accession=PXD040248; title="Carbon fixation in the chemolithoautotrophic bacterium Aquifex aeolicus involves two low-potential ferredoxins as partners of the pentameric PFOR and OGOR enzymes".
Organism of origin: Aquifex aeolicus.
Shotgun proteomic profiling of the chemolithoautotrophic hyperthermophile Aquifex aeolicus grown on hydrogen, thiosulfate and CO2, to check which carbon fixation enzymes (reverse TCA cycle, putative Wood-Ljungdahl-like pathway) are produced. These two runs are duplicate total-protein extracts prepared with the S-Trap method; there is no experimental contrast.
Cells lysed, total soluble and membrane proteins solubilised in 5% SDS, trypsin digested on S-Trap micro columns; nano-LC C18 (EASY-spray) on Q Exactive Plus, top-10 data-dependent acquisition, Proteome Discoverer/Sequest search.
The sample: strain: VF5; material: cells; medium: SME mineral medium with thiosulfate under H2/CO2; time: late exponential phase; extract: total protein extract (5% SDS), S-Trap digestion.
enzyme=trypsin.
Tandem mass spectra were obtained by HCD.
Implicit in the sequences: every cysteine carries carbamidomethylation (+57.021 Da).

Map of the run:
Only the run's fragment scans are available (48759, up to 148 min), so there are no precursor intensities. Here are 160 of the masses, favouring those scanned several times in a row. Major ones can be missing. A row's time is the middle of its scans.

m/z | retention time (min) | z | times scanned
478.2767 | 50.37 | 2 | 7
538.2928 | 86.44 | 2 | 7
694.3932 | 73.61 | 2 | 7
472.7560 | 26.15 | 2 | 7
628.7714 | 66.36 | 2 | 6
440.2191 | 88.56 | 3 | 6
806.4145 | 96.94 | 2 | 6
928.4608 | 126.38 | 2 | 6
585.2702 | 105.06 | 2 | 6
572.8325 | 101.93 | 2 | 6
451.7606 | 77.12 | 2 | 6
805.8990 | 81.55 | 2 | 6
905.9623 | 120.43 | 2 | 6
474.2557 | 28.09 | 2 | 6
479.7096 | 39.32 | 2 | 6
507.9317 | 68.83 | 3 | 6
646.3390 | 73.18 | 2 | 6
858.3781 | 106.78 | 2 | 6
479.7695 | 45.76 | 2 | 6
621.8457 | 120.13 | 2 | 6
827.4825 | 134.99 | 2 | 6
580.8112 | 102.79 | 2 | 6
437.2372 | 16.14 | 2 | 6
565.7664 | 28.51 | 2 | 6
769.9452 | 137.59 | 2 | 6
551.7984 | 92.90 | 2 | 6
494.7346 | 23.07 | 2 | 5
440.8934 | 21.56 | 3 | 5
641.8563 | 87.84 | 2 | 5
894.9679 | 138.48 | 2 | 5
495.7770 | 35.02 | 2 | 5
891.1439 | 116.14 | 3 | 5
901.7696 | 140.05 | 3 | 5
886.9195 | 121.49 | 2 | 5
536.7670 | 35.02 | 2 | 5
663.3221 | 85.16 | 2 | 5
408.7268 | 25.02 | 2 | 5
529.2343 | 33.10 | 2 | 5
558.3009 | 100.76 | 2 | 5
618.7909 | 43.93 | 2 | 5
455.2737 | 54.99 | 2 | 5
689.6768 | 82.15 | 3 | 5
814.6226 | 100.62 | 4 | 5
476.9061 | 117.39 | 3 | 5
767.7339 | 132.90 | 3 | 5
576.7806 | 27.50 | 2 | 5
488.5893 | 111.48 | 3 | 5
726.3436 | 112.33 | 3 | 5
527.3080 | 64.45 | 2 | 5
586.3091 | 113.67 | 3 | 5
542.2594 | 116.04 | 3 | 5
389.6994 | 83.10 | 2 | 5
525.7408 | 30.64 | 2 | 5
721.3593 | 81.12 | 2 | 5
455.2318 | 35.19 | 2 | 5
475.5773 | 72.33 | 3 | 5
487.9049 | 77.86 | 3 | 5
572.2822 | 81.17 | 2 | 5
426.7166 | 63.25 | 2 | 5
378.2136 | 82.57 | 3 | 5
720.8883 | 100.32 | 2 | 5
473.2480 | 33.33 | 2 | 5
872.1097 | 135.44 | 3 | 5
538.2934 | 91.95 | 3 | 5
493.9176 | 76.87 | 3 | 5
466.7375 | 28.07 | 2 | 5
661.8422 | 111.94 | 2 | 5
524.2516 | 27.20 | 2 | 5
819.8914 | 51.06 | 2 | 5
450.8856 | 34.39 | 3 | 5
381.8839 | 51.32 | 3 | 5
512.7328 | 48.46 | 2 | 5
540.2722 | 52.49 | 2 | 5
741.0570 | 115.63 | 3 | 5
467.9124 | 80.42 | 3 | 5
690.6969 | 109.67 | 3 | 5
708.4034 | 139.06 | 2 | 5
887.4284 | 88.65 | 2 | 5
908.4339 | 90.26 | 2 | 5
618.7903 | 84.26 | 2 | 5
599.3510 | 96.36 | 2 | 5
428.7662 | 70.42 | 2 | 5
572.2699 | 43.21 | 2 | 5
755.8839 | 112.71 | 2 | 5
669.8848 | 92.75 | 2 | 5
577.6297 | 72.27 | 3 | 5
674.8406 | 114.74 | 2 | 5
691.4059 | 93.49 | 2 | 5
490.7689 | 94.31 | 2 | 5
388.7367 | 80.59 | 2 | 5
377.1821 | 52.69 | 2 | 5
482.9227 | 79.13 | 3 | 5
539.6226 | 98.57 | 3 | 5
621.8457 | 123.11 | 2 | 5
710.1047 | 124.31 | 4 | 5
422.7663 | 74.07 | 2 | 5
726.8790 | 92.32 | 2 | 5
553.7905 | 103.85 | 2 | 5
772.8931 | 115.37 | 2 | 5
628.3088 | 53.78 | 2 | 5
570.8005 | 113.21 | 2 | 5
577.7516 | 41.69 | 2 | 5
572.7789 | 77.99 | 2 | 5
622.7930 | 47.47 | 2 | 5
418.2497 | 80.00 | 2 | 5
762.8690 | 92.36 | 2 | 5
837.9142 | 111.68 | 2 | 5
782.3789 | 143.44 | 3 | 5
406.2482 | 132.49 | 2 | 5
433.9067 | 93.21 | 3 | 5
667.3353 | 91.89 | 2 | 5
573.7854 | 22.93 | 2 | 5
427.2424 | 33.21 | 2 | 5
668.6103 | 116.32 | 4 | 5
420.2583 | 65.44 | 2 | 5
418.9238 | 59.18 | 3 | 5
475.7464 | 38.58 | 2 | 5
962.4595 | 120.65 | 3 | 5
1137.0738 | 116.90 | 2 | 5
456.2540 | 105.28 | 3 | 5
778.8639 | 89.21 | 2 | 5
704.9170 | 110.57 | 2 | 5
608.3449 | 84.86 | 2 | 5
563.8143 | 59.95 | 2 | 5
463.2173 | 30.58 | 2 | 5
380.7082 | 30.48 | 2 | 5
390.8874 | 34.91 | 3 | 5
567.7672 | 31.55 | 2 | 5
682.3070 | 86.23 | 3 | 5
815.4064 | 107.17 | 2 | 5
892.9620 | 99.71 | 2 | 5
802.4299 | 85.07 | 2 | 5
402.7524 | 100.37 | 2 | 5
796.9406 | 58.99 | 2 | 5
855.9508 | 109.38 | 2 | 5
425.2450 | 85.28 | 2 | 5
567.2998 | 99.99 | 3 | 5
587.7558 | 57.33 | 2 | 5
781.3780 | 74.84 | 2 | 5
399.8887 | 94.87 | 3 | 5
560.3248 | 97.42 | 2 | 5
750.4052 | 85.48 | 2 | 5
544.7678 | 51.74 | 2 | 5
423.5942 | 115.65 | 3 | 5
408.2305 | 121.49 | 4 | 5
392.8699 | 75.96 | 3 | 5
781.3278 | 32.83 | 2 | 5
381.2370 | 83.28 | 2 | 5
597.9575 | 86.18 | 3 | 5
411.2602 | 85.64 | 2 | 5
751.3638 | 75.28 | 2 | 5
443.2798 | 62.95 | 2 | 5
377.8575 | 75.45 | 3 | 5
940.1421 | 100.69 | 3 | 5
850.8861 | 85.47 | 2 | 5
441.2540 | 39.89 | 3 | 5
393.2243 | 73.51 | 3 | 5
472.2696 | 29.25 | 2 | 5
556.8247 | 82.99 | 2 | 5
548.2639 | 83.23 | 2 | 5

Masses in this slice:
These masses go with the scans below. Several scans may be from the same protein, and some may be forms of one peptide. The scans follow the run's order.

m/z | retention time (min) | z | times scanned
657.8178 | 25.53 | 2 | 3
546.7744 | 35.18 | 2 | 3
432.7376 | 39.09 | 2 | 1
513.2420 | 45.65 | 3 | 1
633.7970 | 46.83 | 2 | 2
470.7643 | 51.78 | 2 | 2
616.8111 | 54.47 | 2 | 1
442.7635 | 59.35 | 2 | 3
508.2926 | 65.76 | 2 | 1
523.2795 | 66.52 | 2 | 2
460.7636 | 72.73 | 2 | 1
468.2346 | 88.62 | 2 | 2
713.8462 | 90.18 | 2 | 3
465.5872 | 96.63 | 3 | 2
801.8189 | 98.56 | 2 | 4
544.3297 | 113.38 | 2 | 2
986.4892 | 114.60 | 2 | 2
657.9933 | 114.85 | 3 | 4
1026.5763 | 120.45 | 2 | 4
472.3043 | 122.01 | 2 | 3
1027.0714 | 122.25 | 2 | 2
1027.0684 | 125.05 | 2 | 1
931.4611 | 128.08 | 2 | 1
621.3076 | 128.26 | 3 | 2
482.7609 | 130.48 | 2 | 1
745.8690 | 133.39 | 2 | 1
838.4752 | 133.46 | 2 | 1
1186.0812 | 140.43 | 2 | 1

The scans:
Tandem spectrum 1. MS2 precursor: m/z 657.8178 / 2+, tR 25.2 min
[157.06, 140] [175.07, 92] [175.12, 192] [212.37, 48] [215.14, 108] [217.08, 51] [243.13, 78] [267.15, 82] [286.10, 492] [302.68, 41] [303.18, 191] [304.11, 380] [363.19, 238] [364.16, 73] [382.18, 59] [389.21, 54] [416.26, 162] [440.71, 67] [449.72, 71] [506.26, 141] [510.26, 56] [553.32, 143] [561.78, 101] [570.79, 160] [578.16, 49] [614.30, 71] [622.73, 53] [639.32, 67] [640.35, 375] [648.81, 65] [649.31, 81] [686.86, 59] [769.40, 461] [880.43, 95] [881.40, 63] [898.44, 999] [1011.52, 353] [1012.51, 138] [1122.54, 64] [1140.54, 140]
ID: SSEIEESHIQR
ID confidence: 0.99
Identified fragments: 175.12 y1 | 303.18 y2 | 416.26 y3 | 553.32 y4 | 640.35 y5 | 769.40 y6 | 898.44 y7 | 449.72 y7(2+) | 1011.52 y8 | 506.26 y8(2+) | 570.79 y9(2+) | 614.30 y10(2+) | 175.07 b2 | 304.11 b3 | 880.43 y7-H2O | 440.71 y7-H2O(2+) | 1122.54 y9-H2O | 561.78 y9-H2O(2+) | 157.06 b2-H2O | 286.10 b3-H2O | 648.81 precursor-H2O(2+) | 215.14 internal-EI-CO | 217.08 internal-SE | 243.13 internal-EI | 649.31 precursor-H2O(2+) M+1

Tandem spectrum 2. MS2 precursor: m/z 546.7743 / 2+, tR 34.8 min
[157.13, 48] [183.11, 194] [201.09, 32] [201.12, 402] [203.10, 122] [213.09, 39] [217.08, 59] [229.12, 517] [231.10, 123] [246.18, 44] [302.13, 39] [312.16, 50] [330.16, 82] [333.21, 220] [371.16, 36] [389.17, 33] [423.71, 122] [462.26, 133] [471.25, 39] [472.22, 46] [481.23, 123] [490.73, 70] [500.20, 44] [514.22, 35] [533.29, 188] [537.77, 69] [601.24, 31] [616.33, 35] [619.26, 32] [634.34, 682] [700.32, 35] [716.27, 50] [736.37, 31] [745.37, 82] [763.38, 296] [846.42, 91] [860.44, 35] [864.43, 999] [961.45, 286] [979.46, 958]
ID: IDTETAESVK
ID confidence: 0.99
Identified fragments: 246.18 y2 | 333.21 y3 | 462.26 y4 | 533.29 y5 | 634.34 y6 | 763.38 y7 | 864.43 y8 | 979.46 y9 | 229.12 b2 | 330.16 b3 | 616.33 y6-H2O | 745.37 y7-H2O | 846.42 y8-H2O | 423.71 y8-H2O(2+) | 961.45 y9-H2O | 481.23 y9-H2O(2+) | 312.16 b3-H2O | 201.12 a2 | 537.77 precursor-H2O(2+) | 201.09 internal-AE | 203.10 internal-TE-CO | 213.09 internal-TE-H2O | 217.08 internal-DT | 231.10 internal-TE | 302.13 internal-ETA | 389.17 internal-TAES

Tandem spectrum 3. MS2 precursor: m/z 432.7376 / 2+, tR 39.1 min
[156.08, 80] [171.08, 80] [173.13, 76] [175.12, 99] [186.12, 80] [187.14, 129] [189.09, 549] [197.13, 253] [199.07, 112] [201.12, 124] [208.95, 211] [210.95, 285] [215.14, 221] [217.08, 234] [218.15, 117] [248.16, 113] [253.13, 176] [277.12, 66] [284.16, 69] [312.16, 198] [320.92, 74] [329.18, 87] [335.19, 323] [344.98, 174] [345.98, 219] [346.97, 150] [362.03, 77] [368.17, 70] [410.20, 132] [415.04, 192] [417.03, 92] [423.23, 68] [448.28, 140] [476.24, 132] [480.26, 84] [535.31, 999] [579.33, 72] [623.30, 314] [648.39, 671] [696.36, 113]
ID: DTISISTK
ID confidence: 0.99
Identified fragments: 248.16 y2 | 335.19 y3 | 448.28 y4 | 535.31 y5 | 648.39 y6 | 217.08 b2 | 199.07 b2-H2O | 312.16 b3-H2O | 189.09 a2 | 173.13 internal-IS-CO | 187.14 internal-TI-CO | 197.13 internal-TI-H2O | 201.12 internal-IS | 215.14 internal-TI

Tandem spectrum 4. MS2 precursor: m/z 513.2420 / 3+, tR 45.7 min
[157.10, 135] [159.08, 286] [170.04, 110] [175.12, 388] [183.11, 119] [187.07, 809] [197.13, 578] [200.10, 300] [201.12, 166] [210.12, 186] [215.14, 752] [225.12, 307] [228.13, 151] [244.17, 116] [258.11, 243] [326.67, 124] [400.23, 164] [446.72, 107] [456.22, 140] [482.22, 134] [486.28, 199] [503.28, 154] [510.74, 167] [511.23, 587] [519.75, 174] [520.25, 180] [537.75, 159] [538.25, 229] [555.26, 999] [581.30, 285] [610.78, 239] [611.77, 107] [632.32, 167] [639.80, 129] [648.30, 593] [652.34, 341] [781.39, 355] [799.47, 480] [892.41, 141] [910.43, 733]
ID: ELGEAQEEAYKDR
ID confidence: 0.99
Identified fragments: 175.12 y1 | 581.30 y4 | 652.34 y5 | 326.67 y5(2+) | 781.39 y6 | 910.43 y7 | 519.75 y8(2+) | 555.26 y9(2+) | 648.30 y11(2+) | 400.23 y3-H2O | 892.41 y7-H2O | 446.72 y7-H2O(2+) | 510.74 y8-H2O(2+) | 511.23 y8-NH3(2+) | 610.78 y10-H2O(2+) | 225.12 b2-H2O | 482.22 b5-H2O | 215.14 a2 | 159.08 internal-GE-CO | 187.07 internal-GE | 200.10 internal-AQ | 258.11 internal-QE | 520.25 y8(2+) M+1

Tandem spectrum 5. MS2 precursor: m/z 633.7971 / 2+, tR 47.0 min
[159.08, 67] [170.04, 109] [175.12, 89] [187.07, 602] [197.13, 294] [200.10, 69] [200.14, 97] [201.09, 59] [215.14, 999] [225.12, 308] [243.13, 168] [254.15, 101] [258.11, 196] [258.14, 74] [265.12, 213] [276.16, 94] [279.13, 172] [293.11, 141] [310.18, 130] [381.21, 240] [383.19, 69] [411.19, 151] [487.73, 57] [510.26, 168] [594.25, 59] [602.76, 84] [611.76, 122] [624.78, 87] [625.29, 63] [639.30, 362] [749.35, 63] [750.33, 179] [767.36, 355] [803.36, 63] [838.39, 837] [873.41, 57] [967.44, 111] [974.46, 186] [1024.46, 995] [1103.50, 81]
Relative to scan 4, this peptide measures about 271.12 Da lighter. Moved by the same mass: scan 4's y4 to 310.18 (y2 here), y5 to 381.21 (y3 here), y6 to 510.26 (y4 here), y7 to 639.30 (y5 here).
ID: ELGEAQEEAYK
ID confidence: 0.99
Identified fragments: 310.18 y2 | 381.21 y3 | 510.26 y4 | 639.30 y5 | 767.36 y6 | 838.39 y7 | 967.44 y8 | 1024.46 y9 | 243.13 b2 | 749.35 y6-H2O | 750.33 y6-NH3 | 225.12 b2-H2O | 411.19 b4-H2O | 215.14 a2 | 625.29 precursor-NH3(2+) | 159.08 internal-GE-CO | 187.07 internal-GE | 200.10 internal-AQ | 201.09 internal-EA | 258.11 internal-QE

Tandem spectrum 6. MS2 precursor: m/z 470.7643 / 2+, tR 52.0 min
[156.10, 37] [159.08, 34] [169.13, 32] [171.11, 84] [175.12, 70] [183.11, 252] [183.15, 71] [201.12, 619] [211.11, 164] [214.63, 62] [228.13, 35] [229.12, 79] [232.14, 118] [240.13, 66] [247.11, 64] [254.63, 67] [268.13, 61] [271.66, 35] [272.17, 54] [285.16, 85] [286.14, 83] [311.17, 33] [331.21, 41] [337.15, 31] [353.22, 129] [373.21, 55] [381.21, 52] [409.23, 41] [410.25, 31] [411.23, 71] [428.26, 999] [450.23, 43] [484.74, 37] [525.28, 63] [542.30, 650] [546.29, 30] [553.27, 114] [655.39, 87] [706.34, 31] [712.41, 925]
ID: EVGLNPVGR
ID confidence: 0.99
Identified fragments: 175.12 y1 | 232.14 y2 | 331.21 y3 | 428.26 y4 | 214.63 y4(2+) | 542.30 y5 | 271.66 y5(2+) | 655.39 y6 | 712.41 y7 | 229.12 b2 | 286.14 b3 | 410.25 y4-H2O | 411.23 y4-NH3 | 525.28 y5-NH3 | 211.11 b2-H2O | 268.13 b3-H2O | 381.21 b4-H2O | 201.12 a2 | 171.11 internal-GL | 228.13 internal-LN | 285.16 internal-GLN | 311.17 internal-NPV

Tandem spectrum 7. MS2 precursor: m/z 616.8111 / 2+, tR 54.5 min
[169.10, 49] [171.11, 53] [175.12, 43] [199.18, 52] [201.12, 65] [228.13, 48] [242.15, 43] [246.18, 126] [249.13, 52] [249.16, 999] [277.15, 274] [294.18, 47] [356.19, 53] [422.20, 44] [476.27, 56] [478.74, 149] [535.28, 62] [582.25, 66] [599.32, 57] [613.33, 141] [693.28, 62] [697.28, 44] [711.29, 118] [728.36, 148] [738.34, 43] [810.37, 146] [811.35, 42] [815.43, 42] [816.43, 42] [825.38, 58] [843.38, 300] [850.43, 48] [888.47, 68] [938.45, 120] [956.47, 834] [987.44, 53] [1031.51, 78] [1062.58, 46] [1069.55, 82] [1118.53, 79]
ID: YILDDHTEVK
ID confidence: 0.99
Identified fragments: 246.18 y2 | 476.27 y4 | 613.33 y5 | 728.36 y6 | 843.38 y7 | 422.20 y7(2+) | 956.47 y8 | 478.74 y8(2+) | 1069.55 y9 | 535.28 y9(2+) | 277.15 b2 | 987.44 b8 | 825.38 y7-H2O | 938.45 y8-H2O | 249.16 a2

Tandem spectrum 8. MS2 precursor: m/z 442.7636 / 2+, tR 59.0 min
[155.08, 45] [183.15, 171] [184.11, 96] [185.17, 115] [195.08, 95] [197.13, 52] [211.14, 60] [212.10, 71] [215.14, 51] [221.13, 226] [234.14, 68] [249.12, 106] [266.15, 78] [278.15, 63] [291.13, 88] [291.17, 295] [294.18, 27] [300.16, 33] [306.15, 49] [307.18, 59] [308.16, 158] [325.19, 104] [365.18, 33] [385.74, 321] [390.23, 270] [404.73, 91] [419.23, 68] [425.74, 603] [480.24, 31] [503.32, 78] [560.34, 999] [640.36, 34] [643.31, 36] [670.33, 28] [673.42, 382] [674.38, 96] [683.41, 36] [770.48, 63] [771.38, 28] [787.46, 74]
ID: NPLGLVGSK
ID confidence: 0.99
Identified fragments: 234.14 y2 | 291.17 y3 | 390.23 y4 | 503.32 y5 | 560.34 y6 | 673.42 y7 | 770.48 y8 | 385.74 y8(2+) | 212.10 b2 | 325.19 b3 | 195.08 b2-NH3 | 307.18 b3-H2O | 308.16 b3-NH3 | 365.18 b4-NH3 | 184.11 a2 | 183.15 internal-PL-CO | 211.14 internal-PL

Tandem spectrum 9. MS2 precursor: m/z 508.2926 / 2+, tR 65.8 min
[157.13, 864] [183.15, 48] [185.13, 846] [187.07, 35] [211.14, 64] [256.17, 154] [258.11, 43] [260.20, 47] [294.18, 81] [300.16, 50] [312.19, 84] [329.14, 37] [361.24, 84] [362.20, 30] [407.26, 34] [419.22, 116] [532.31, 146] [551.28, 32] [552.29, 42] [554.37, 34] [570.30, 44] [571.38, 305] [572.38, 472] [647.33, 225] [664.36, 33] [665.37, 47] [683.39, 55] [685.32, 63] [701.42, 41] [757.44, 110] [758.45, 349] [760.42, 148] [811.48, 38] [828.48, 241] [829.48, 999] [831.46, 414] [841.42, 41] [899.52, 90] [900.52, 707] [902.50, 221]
ID: LAALDIGSQK
ID confidence: 0.99
Identified fragments: 362.20 y3 | 419.22 y4 | 532.31 y5 | 647.33 y6 | 760.42 y7 | 831.46 y8 | 902.50 y9 | 185.13 b2 | 256.17 b3 | 157.13 a2 | 300.16 internal-ALD
Likely interfering peptide: IAAGEPLTIK (2+), giving 260.20 y2 | 361.24 y3 | 571.38 y5 | 757.44 y7 | 828.48 y8 | 899.52 y9

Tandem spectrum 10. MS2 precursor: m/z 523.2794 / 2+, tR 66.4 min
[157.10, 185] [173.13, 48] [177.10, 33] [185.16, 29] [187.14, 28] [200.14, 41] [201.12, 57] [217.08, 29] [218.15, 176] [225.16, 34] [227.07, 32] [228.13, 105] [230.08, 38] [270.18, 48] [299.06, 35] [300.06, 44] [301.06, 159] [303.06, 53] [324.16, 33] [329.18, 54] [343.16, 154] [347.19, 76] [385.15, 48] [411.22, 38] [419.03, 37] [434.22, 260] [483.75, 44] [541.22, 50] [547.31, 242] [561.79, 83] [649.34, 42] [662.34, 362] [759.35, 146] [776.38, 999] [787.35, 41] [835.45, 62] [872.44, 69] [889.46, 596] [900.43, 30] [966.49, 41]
ID: GVINDLSEAK
ID confidence: 0.99
Identified fragments: 218.15 y2 | 347.19 y3 | 434.22 y4 | 547.31 y5 | 662.34 y6 | 776.38 y7 | 889.46 y8 | 157.10 b2 | 270.18 b3 | 200.14 y2-H2O | 201.12 y2-NH3 | 329.18 y3-H2O | 759.35 y7-NH3 | 872.44 y8-NH3 | 217.08 internal-SE | 228.13 internal-IN | 230.08 internal-ND | 343.16 internal-IND

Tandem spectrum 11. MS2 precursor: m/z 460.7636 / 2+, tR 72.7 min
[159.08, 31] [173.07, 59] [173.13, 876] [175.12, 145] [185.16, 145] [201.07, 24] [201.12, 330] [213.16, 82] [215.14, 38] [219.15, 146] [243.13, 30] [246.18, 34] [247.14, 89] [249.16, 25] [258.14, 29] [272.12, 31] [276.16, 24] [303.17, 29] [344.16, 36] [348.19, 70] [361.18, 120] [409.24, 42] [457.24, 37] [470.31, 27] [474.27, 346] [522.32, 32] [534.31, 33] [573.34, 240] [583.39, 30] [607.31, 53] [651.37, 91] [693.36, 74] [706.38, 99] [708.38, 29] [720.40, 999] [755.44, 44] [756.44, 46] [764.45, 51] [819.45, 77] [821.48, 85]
ID: TVFVIGER
ID confidence: 0.99
Identified fragments: 175.12 y1 | 361.18 y3 | 474.27 y4 | 573.34 y5 | 720.40 y6 | 201.12 b2 | 348.19 b3 | 344.16 y3-NH3 | 457.24 y4-NH3 | 173.13 a2 | 185.16 internal-VI-CO | 213.16 internal-VI | 219.15 internal-VF-CO | 247.14 internal-VF

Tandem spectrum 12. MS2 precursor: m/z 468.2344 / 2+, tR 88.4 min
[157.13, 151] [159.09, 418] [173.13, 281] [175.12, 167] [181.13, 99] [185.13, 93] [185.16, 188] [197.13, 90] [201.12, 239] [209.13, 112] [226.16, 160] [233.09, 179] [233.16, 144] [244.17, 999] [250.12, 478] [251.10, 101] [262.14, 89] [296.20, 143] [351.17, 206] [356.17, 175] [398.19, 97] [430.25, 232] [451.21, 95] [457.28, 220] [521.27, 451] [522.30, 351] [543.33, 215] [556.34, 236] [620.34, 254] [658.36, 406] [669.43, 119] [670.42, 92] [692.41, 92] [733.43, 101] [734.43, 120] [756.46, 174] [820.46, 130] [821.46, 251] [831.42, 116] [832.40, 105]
ID: NYDLWPK
ID confidence: 0.98
Identified fragments: 244.17 y2 | 430.25 y3 | 543.33 y4 | 658.36 y5 | 226.16 y2-H2O | 250.12 a2 | 159.09 imm. W
Likely interfering peptide: ISIVGIGM[Oxidation]K (2+), giving 201.12 b2 | 351.17 y3 | 620.34 y6 | 733.43 y7 | 820.46 y8

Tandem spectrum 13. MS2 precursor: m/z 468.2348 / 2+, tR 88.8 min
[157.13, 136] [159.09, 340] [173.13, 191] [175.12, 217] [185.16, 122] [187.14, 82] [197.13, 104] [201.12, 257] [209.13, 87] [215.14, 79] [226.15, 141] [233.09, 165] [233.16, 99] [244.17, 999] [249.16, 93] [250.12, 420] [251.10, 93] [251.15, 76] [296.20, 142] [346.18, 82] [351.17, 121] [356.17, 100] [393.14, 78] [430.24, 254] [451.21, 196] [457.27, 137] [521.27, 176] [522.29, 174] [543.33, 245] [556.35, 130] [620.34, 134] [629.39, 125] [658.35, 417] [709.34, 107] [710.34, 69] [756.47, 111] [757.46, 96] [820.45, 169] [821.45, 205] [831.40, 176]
Same precursor as scan 12 and at about the same time. The peaks in common include that scan's y2, y3, y4 and y5.
ID: NYDLWPK
ID confidence: 0.98
Identified fragments: 244.17 y2 | 430.24 y3 | 543.33 y4 | 658.35 y5 | 393.14 b3 | 226.15 y2-H2O | 250.12 a2 | 159.09 imm. W
Likely interfering peptide: ISIVGIGM[Oxidation]K (2+), giving 201.12 b2 | 351.17 y3 | 521.27 y5 | 620.34 y6 | 820.45 y8

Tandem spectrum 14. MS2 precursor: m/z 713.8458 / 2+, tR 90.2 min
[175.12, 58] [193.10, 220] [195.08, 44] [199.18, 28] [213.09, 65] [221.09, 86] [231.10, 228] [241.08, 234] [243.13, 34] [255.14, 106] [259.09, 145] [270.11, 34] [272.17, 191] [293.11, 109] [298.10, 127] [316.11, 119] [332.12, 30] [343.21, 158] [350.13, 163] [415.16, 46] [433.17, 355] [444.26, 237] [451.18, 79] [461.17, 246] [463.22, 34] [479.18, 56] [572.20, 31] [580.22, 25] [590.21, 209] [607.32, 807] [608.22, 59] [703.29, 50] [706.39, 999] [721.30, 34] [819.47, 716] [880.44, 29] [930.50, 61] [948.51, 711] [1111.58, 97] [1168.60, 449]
ID: EEGYEIVYTAPR
ID confidence: 0.99
Identified fragments: 175.12 y1 | 272.17 y2 | 343.21 y3 | 444.26 y4 | 607.32 y5 | 706.39 y6 | 819.47 y7 | 948.51 y8 | 1111.58 y9 | 1168.60 y10 | 259.09 b2 | 316.11 b3 | 479.18 b4 | 608.22 b5 | 721.30 b6 | 255.14 y2-NH3 | 930.50 y8-H2O | 241.08 b2-H2O | 298.10 b3-H2O | 461.17 b4-H2O | 590.21 b5-H2O | 703.29 b6-H2O | 231.10 a2 | 451.18 a4 | 580.22 a5 | 193.10 internal-GY-CO | 221.09 internal-GY | 243.13 internal-EI | 293.11 internal-YE | 332.12 internal-EGY-H2O | 350.13 internal-EGY | 463.22 internal-GYEI

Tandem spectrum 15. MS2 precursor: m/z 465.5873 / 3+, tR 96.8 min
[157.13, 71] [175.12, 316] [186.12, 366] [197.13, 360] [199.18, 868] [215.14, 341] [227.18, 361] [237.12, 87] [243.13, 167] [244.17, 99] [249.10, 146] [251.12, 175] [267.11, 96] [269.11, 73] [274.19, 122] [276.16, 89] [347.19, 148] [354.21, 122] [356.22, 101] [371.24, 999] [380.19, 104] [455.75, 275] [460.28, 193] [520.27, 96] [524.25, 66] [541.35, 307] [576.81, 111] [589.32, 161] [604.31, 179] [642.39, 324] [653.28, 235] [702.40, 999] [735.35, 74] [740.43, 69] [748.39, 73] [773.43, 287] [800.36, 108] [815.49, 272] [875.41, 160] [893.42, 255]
ID: ELIEHMTGLPVR
ID confidence: 0.99
Identified fragments: 175.12 y1 | 274.19 y2 | 371.24 y3 | 186.12 y3(2+) | 541.35 y5 | 642.39 y6 | 773.43 y7 | 455.75 y8(2+) | 520.27 y9(2+) | 576.81 y10(2+) | 243.13 b2 | 356.22 b3 | 354.21 y3-NH3 | 604.31 b5-H2O | 735.35 b6-H2O | 893.42 b8-H2O | 215.14 a2 | 197.13 internal-PV | 249.10 internal-EH-H2O | 267.11 internal-EH | 269.11 internal-HM | 380.19 internal-IEH
Likely interfering peptide: LLLELAEK (2+), giving 227.18 b2 | 276.16 y2 | 347.19 y3 | 460.28 y4 | 589.32 y5 | 702.40 y6 | 815.49 y7

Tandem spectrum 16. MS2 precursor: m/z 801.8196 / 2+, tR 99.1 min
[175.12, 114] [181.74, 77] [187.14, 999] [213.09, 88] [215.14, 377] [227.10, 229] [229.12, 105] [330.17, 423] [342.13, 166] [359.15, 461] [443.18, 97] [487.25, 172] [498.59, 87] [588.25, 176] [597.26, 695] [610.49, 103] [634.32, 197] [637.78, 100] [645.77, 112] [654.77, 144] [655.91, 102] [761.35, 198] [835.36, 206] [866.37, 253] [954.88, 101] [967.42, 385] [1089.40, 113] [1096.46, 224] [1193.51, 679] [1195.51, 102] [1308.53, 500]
ID: unidentified

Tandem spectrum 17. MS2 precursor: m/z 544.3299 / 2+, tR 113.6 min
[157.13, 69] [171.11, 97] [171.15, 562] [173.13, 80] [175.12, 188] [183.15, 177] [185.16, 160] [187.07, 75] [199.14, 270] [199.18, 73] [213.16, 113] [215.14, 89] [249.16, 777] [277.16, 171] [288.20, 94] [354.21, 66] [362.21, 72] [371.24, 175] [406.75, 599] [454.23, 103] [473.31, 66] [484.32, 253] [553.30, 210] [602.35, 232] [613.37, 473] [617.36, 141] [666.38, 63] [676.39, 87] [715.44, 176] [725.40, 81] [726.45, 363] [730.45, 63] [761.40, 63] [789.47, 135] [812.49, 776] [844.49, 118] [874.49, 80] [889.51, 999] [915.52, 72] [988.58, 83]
ID: VVYLELPVR
ID confidence: 0.99
Identified fragments: 175.12 y1 | 371.24 y3 | 484.32 y4 | 613.37 y5 | 726.45 y6 | 889.51 y7 | 988.58 y8 | 199.14 b2 | 362.21 b3 | 354.21 y3-NH3 | 171.15 a2 | 249.16 internal-YL-CO | 277.16 internal-YL

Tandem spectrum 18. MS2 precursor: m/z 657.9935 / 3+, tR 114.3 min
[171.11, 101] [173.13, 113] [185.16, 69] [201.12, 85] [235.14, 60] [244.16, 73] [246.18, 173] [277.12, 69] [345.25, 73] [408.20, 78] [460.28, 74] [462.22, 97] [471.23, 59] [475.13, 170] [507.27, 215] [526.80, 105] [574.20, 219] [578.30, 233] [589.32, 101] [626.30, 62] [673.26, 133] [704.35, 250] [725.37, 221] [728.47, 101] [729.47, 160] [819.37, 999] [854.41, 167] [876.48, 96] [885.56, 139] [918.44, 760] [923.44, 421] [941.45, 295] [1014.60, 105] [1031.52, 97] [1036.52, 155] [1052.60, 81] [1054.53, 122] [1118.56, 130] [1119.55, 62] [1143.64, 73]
ID: VNHGVAFESLVDDEDVVK
ID confidence: 0.99
Identified fragments: 246.18 y2 | 345.25 y3 | 173.13 y3(2+) | 460.28 y4 | 589.32 y5 | 704.35 y6 | 819.37 y7 | 918.44 y8 | 1031.52 y9 | 1118.56 y10 | 408.20 b4 | 507.27 b5 | 578.30 b6 | 725.37 b7 | 854.41 b8 | 941.45 b9 | 471.23 b9(2+) | 1054.53 b10 | 923.44 b9-H2O | 462.22 b9-H2O(2+) | 1036.52 b10-H2O | 626.30 b12-NH3(2+) | 171.11 internal-VA | 201.12 internal-SL | 277.12 internal-FE | 475.13 internal-DDED

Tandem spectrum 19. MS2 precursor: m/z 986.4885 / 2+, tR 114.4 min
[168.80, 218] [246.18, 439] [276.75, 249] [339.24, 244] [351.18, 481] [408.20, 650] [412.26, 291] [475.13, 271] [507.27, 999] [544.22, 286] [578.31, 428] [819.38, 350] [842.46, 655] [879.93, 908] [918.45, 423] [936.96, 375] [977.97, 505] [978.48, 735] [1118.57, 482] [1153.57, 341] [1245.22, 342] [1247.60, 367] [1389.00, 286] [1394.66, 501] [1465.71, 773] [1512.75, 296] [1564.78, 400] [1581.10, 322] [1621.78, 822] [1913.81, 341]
The same neutral mass as scan 18, at another charge and at about the same time. Shared peaks include scan 18's b4, b5, b6, y2, y7, y8 and y10.
ID: VNHGVAFESLVDDEDVVK
ID confidence: 0.99
Identified fragments: 246.18 y2 | 819.38 y7 | 918.45 y8 | 1118.57 y10 | 1247.60 y11 | 1394.66 y12 | 1465.71 y13 | 1564.78 y14 | 1621.78 y15 | 879.93 y16(2+) | 936.96 y17(2+) | 351.18 b3 | 408.20 b4 | 507.27 b5 | 578.31 b6 | 977.97 precursor-NH3(2+) | 978.48 precursor-NH3(2+) M+1

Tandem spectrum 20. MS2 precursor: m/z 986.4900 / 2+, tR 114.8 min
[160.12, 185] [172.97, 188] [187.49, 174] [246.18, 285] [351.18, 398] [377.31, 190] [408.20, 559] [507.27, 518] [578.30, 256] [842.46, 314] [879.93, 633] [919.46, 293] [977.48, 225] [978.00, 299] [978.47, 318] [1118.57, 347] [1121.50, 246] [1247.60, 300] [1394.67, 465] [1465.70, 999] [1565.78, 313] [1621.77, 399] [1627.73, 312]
The same precursor as scan 19 and at about the same time. Shared peaks include that scan's b6, y2, y10, y11, y12, y13, y15 and y16(2+).
ID: VNHGVAFESLVDDEDVVK
ID confidence: 0.99
Identified fragments: 246.18 y2 | 1118.57 y10 | 1247.60 y11 | 1394.67 y12 | 1465.70 y13 | 1621.77 y15 | 879.93 y16(2+) | 351.18 b3 | 408.20 b4 | 507.27 b5 | 578.30 b6 | 1627.73 b15 | 977.48 precursor-H2O(2+)

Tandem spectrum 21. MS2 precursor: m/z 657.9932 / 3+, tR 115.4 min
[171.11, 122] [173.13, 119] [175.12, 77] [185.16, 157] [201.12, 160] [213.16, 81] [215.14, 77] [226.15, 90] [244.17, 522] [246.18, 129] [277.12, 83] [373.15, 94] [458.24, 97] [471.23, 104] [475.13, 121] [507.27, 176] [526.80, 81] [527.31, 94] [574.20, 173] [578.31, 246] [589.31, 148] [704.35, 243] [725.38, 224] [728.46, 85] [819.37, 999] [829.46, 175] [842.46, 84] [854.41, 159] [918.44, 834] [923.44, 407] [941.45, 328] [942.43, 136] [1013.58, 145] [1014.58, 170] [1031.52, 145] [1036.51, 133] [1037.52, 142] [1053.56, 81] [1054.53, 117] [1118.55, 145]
The same precursor as scan 18. The peaks in common include that scan's y2, y3(2+), y5, y6, y7, y8, y9 and y10.
ID: VNHGVAFESLVDDEDVVK
ID confidence: 0.99
Identified fragments: 246.18 y2 | 173.13 y3(2+) | 589.31 y5 | 704.35 y6 | 819.37 y7 | 918.44 y8 | 1031.52 y9 | 1118.55 y10 | 507.27 b5 | 578.31 b6 | 725.38 b7 | 854.41 b8 | 941.45 b9 | 471.23 b9(2+) | 1054.53 b10 | 923.44 b9-H2O | 1036.51 b10-H2O | 1037.52 b10-NH3 | 171.11 internal-VA | 185.16 internal-LV-CO | 201.12 internal-SL | 213.16 internal-LV | 277.12 internal-FE | 475.13 internal-DDED

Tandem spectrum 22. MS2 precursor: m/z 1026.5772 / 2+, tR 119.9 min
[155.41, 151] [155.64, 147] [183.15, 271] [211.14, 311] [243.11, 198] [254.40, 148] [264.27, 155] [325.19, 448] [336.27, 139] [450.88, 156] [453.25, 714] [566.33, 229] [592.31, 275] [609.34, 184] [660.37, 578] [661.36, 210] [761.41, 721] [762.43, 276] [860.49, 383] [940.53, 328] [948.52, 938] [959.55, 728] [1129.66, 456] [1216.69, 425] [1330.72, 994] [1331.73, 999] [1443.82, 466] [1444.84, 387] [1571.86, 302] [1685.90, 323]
ID: GVPLNQINSGIVVTGGTANLK
ID confidence: 0.99
Identified fragments: 660.37 y7 | 761.41 y8 | 860.49 y9 | 959.55 y10 | 1129.66 y12 | 1216.69 y13 | 1330.72 y14 | 1443.82 y15 | 1571.86 y16 | 1685.90 y17 | 948.52 y19(2+) | 609.34 b6 | 592.31 b6-NH3 | 183.15 internal-PL-CO | 211.14 internal-PL | 243.11 internal-NQ | 325.19 internal-PLN | 453.25 internal-PLNQ | 566.33 internal-PLNQI | 1331.73 y14 M+1

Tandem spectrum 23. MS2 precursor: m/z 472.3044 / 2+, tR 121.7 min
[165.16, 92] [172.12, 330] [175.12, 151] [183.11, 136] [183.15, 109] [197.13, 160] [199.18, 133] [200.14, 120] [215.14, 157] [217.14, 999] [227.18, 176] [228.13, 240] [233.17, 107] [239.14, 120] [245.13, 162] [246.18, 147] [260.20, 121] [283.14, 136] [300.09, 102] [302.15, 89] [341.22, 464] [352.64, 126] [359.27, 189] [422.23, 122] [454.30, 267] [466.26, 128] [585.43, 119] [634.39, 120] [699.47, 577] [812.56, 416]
ID: MLNLLLVK
ID confidence: 0.99
Identified fragments: 246.18 y2 | 359.27 y3 | 585.43 y5 | 699.47 y6 | 812.56 y7 | 245.13 b2 | 217.14 a2 | 199.18 internal-LL-CO | 200.14 internal-LN-CO | 227.18 internal-LL | 228.13 internal-LN | 341.22 internal-LNL | 454.30 internal-LNLL

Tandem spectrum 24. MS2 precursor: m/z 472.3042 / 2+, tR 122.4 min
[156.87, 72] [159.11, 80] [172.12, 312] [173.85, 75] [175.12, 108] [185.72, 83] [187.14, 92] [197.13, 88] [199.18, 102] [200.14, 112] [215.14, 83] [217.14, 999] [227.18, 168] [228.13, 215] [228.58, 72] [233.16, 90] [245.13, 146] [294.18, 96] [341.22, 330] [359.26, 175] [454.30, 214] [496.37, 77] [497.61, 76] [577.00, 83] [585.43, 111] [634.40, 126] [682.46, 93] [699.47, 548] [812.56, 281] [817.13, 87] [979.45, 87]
Same precursor as scan 23. The peaks in common include that scan's b2, y3, y5, y6 and y7.
ID: MLNLLLVK
ID confidence: 0.99
Identified fragments: 359.26 y3 | 585.43 y5 | 699.47 y6 | 812.56 y7 | 245.13 b2 | 217.14 a2 | 199.18 internal-LL-CO | 200.14 internal-LN-CO | 227.18 internal-LL | 228.13 internal-LN | 341.22 internal-LNL | 454.30 internal-LNLL

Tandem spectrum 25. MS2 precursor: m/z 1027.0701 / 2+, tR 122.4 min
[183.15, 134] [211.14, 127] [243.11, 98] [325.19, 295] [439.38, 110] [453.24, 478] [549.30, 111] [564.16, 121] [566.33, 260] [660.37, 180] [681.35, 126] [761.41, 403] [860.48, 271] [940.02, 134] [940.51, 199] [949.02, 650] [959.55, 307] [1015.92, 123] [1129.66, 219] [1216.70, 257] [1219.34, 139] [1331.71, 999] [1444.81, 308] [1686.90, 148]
Against scan 22, this peptide measures about 0.99 Da heavier. Recurring here: that scan's y7, y8, y9, y10, y12 and y13. Moved by the same mass, divided by the ion's charge: that scan's y14 to 1331.71, y15 to 1444.81, y17 to 1686.90, y19(2+) to 949.02.
ID: GVPLNQIN[Deamidated]SGIVVTGGTANLK
ID confidence: 0.99
Identified fragments: 660.37 y7 | 761.41 y8 | 860.48 y9 | 959.55 y10 | 1129.66 y12 | 1216.70 y13 | 1331.71 y14 | 1444.81 y15 | 1686.90 y17 | 949.02 y19(2+) | 940.02 y19-H2O(2+) | 940.51 y19-NH3(2+) | 183.15 internal-PL-CO | 211.14 internal-PL | 243.11 internal-NQ | 325.19 internal-PLN | 453.24 internal-PLNQ | 566.33 internal-PLNQI | 681.35 internal-PLNQIN[Deamidated]

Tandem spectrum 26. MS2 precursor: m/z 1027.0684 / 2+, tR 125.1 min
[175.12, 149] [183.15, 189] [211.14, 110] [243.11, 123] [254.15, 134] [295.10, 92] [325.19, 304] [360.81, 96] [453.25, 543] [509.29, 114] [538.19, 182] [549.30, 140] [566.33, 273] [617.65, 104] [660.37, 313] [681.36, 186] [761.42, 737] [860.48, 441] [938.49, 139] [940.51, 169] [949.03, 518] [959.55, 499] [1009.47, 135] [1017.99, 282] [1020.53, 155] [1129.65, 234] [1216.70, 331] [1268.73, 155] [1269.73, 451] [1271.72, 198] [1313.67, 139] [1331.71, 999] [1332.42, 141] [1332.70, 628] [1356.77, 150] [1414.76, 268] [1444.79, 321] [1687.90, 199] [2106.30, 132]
The same precursor as scan 25, but 3 min later. The peaks in common include scan 25's y8, y9, y10, y12, y13, y14, y15 and y19(2+).
ID: GVPLNQIN[Deamidated]SGIVVTGGTANLK
ID confidence: 0.99
Identified fragments: 660.37 y7 | 761.42 y8 | 860.48 y9 | 959.55 y10 | 1129.65 y12 | 1216.70 y13 | 1331.71 y14 | 1444.79 y15 | 949.03 y19(2+) | 254.15 b3 | 940.51 y19-NH3(2+) | 183.15 internal-PL-CO | 211.14 internal-PL | 243.11 internal-NQ | 325.19 internal-PLN | 453.25 internal-PLNQ | 566.33 internal-PLNQI | 681.36 internal-PLNQIN[Deamidated]

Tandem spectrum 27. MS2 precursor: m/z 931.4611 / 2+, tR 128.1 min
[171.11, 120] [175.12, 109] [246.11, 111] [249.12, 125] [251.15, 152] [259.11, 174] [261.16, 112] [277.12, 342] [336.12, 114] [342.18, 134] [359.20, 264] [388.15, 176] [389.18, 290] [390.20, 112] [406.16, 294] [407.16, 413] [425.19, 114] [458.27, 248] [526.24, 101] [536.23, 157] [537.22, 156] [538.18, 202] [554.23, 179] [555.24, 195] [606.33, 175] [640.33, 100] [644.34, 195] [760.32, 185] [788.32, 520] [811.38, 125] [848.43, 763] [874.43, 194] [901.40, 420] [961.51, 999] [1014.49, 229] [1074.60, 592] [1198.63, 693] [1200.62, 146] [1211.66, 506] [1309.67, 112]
ID: DSYGDIHIIGFGEVPSR
ID confidence: 0.99
Identified fragments: 175.12 y1 | 359.20 y3 | 458.27 y4 | 644.34 y6 | 848.43 y8 | 961.51 y9 | 1074.60 y10 | 1211.66 y11 | 606.33 y11(2+) | 538.18 b5 | 788.32 b7 | 901.40 b8 | 1014.49 b9 | 342.18 y3-NH3 | 760.32 a7 | 171.11 internal-IG | 251.15 internal-IH | 336.12 internal-YGD

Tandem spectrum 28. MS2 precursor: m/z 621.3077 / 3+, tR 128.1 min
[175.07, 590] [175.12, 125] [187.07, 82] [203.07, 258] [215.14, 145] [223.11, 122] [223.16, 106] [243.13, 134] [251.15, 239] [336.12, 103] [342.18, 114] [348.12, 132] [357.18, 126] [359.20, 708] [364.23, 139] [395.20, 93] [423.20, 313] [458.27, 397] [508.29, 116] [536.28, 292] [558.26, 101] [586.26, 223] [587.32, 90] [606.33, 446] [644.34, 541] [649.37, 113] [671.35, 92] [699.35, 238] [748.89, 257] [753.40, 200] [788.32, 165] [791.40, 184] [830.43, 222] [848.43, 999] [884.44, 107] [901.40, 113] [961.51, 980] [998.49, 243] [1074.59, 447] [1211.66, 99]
Same neutral mass as scan 27, at another charge and at about the same time. The peaks in common include that scan's y3, y4, y6, y8, y9, y10, y11 and y11(2+).
ID: DSYGDIHIIGFGEVPSR
ID confidence: 0.99
Identified fragments: 175.12 y1 | 359.20 y3 | 458.27 y4 | 587.32 y5 | 644.34 y6 | 791.40 y7 | 848.43 y8 | 961.51 y9 | 1074.59 y10 | 1211.66 y11 | 606.33 y11(2+) | 748.89 y14(2+) | 830.43 y15(2+) | 203.07 b2 | 788.32 b7 | 901.40 b8 | 342.18 y3-NH3 | 348.12 b3-H2O | 175.07 a2 | 187.07 internal-GE | 223.16 internal-IH-CO | 251.15 internal-IH | 336.12 internal-YGD | 364.23 internal-IHI | 423.20 internal-GDIH

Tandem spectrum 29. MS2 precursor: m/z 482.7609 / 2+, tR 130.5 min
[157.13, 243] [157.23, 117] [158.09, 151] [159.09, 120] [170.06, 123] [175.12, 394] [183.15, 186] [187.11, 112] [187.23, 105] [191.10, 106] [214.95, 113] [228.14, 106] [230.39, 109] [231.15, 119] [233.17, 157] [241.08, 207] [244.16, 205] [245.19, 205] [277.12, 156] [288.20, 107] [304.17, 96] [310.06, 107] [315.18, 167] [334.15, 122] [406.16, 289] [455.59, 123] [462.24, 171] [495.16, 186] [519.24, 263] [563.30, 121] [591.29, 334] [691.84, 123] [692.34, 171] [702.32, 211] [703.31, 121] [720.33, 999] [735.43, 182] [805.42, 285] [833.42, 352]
ID: KWFEELL
ID confidence: 0.99
Identified fragments: 245.19 y2 | 315.18 b2 | 462.24 b3 | 591.29 b4 | 720.33 b5 | 833.42 b6 | 702.32 b5-H2O | 703.31 b5-NH3 | 563.30 a4 | 692.34 a5 | 805.42 a6 | 406.16 internal-FEE | 519.24 internal-FEEL | 159.09 imm. W

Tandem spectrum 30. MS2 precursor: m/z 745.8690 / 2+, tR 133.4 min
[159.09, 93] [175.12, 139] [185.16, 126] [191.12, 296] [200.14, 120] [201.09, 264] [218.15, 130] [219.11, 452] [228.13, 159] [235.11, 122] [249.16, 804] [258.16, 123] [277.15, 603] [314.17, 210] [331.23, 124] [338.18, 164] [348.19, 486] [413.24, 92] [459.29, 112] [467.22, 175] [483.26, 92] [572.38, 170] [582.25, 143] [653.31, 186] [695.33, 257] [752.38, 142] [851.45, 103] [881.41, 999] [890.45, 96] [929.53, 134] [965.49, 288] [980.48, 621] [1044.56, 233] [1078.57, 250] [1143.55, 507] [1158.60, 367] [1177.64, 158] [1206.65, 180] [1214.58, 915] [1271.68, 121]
ID: YLAYVWLDEYR
ID confidence: 0.99
Identified fragments: 175.12 y1 | 338.18 y2 | 467.22 y3 | 582.25 y4 | 695.33 y5 | 881.41 y6 | 980.48 y7 | 1143.55 y8 | 1214.58 y9 | 277.15 b2 | 348.19 b3 | 249.16 a2 | 235.11 internal-AY | 159.09 imm. W
Likely interfering peptide: FALNDDEILQLAK (2+), giving 218.15 y2 | 219.11 b2 | 331.23 y3 | 459.29 y4 | 572.38 y5 | 929.53 y8 | 1044.56 y9 | 1158.60 y10 | 1271.68 y11

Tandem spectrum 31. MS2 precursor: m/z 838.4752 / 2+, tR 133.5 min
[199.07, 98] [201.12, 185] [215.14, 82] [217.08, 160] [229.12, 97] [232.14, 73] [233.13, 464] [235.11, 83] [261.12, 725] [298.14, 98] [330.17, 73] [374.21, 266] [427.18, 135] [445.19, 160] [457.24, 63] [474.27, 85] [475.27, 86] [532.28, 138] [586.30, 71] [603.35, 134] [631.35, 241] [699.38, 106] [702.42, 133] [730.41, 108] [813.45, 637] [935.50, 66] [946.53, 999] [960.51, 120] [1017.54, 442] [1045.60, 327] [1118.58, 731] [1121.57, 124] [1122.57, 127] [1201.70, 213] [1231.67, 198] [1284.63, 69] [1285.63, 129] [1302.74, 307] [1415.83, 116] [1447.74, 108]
ID: PYITGVVPFGGINITK
ID confidence: 0.90
Identified fragments: 702.42 y7 | 946.53 y9 | 1045.60 y10 | 1201.70 y12 | 1302.74 y13 | 1415.83 y14 | 261.12 b2 | 374.21 b3 | 532.28 b5 | 631.35 b6 | 730.41 b7 | 457.24 b4-H2O | 233.13 a2 | 603.35 a6 | 215.14 internal-IT | 586.30 internal-PFGGIN

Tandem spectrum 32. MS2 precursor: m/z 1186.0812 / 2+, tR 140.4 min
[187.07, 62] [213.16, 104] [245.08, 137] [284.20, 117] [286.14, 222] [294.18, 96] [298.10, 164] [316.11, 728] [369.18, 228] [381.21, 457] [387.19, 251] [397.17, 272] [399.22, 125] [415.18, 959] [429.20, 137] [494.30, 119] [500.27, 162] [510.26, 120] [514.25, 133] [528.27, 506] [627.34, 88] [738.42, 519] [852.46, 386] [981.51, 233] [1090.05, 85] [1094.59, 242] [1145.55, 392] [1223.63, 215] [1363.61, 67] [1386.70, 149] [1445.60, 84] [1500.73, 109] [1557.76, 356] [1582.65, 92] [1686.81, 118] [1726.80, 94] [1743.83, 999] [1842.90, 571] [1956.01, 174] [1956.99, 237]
ID: EDAVIVGEGNYELENPFISFK picked at isotope +1
ID confidence: 0.99
Identified fragments: 294.18 y2 | 381.21 y3 | 494.30 y4 | 738.42 y6 | 852.46 y7 | 981.51 y8 | 1094.59 y9 | 1223.63 y10 | 1386.70 y11 | 1500.73 y12 | 1557.76 y13 | 1686.81 y14 | 1743.83 y15 | 1842.90 y16 | 245.08 b2 | 316.11 b3 | 415.18 b4 | 528.27 b5 | 627.34 b6 | 1726.80 y15-NH3 | 298.10 b3-H2O | 397.17 b4-H2O | 510.26 b5-H2O | 387.19 a4 | 500.27 a5 | 187.07 internal-DA | 213.16 internal-VI | 284.20 internal-AVI | 286.14 internal-DAV | 399.22 internal-DAVI

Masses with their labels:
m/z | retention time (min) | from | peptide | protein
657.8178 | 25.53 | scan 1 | SSEIEESHIQR | ftsA
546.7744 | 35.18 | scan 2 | IDTETAESVK | ftsA
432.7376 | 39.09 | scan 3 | DTISISTK | ftsA
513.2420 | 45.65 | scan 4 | ELGEAQEEAYKDR | nucI
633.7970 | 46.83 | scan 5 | ELGEAQEEAYK | nucI
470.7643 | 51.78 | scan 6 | EVGLNPVGR | ftsA
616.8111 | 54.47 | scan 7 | YILDDHTEVK | ftsA
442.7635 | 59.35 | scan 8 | NPLGLVGSK | ftsA
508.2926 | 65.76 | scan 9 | LAALDIGSQK | ftsA
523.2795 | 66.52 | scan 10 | GVINDLSEAK | ftsA
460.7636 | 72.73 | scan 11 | TVFVIGER | ftsA
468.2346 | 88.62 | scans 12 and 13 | NYDLWPK | aq_1075
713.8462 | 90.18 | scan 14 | EEGYEIVYTAPR | ftsA
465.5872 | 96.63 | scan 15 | ELIEHMTGLPVR | ftsA
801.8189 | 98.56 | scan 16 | unknown | -
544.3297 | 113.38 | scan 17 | VVYLELPVR | nucI
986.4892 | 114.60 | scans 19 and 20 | VNHGVAFESLVDDEDVVK | ftsA
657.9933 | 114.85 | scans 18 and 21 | VNHGVAFESLVDDEDVVK | ftsA
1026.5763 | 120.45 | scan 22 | GVPLNQINSGIVVTGGTANLK | ftsA
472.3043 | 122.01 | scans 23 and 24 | MLNLLLVK | nucI
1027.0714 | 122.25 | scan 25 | GVPLNQIN[Deamidated]SGIVVTGGTANLK | ftsA
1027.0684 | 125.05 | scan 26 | GVPLNQIN[Deamidated]SGIVVTGGTANLK | ftsA
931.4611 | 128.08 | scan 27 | DSYGDIHIIGFGEVPSR | ftsA
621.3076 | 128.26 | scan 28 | DSYGDIHIIGFGEVPSR | ftsA
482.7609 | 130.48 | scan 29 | KWFEELL | ftsA
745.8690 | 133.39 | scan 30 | YLAYVWLDEYR | nucI
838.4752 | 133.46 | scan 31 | PYITGVVPFGGINITK | ftsA
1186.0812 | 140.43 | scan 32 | EDAVIVGEGNYELENPFISFK picked at isotope +1 | aq_1075

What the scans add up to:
- Scans 1, 2, 3, 6, 7, 8, 9, 10, 11, 14, 15, 18, 19, 20, 21, 22, 25, 26, 27, 28, 29 and 31: 16 peptides of Cell division protein FtsA (ftsA, O66808). These scans cover residues 4-38, 43-52, 94-112, 123-134, 136-154, 178-186, 227-242, 250-277, 317-337, 341-352 and 410-416 of its 416 residues.
- Scans 4, 5, 17, 23, 24 and 30: 5 peptides of Thermococcal nuclease homolog (nucI, O66926). These scans cover residues 96-104, 112-122, 125-132 and 150-162 of its 172 residues.
- Scans 12, 13 and 32: 2 peptides of Uncharacterized protein aq_1075 (aq_1075, O67169). These scans cover residues 77-83 and 107-127 of its 165 residues.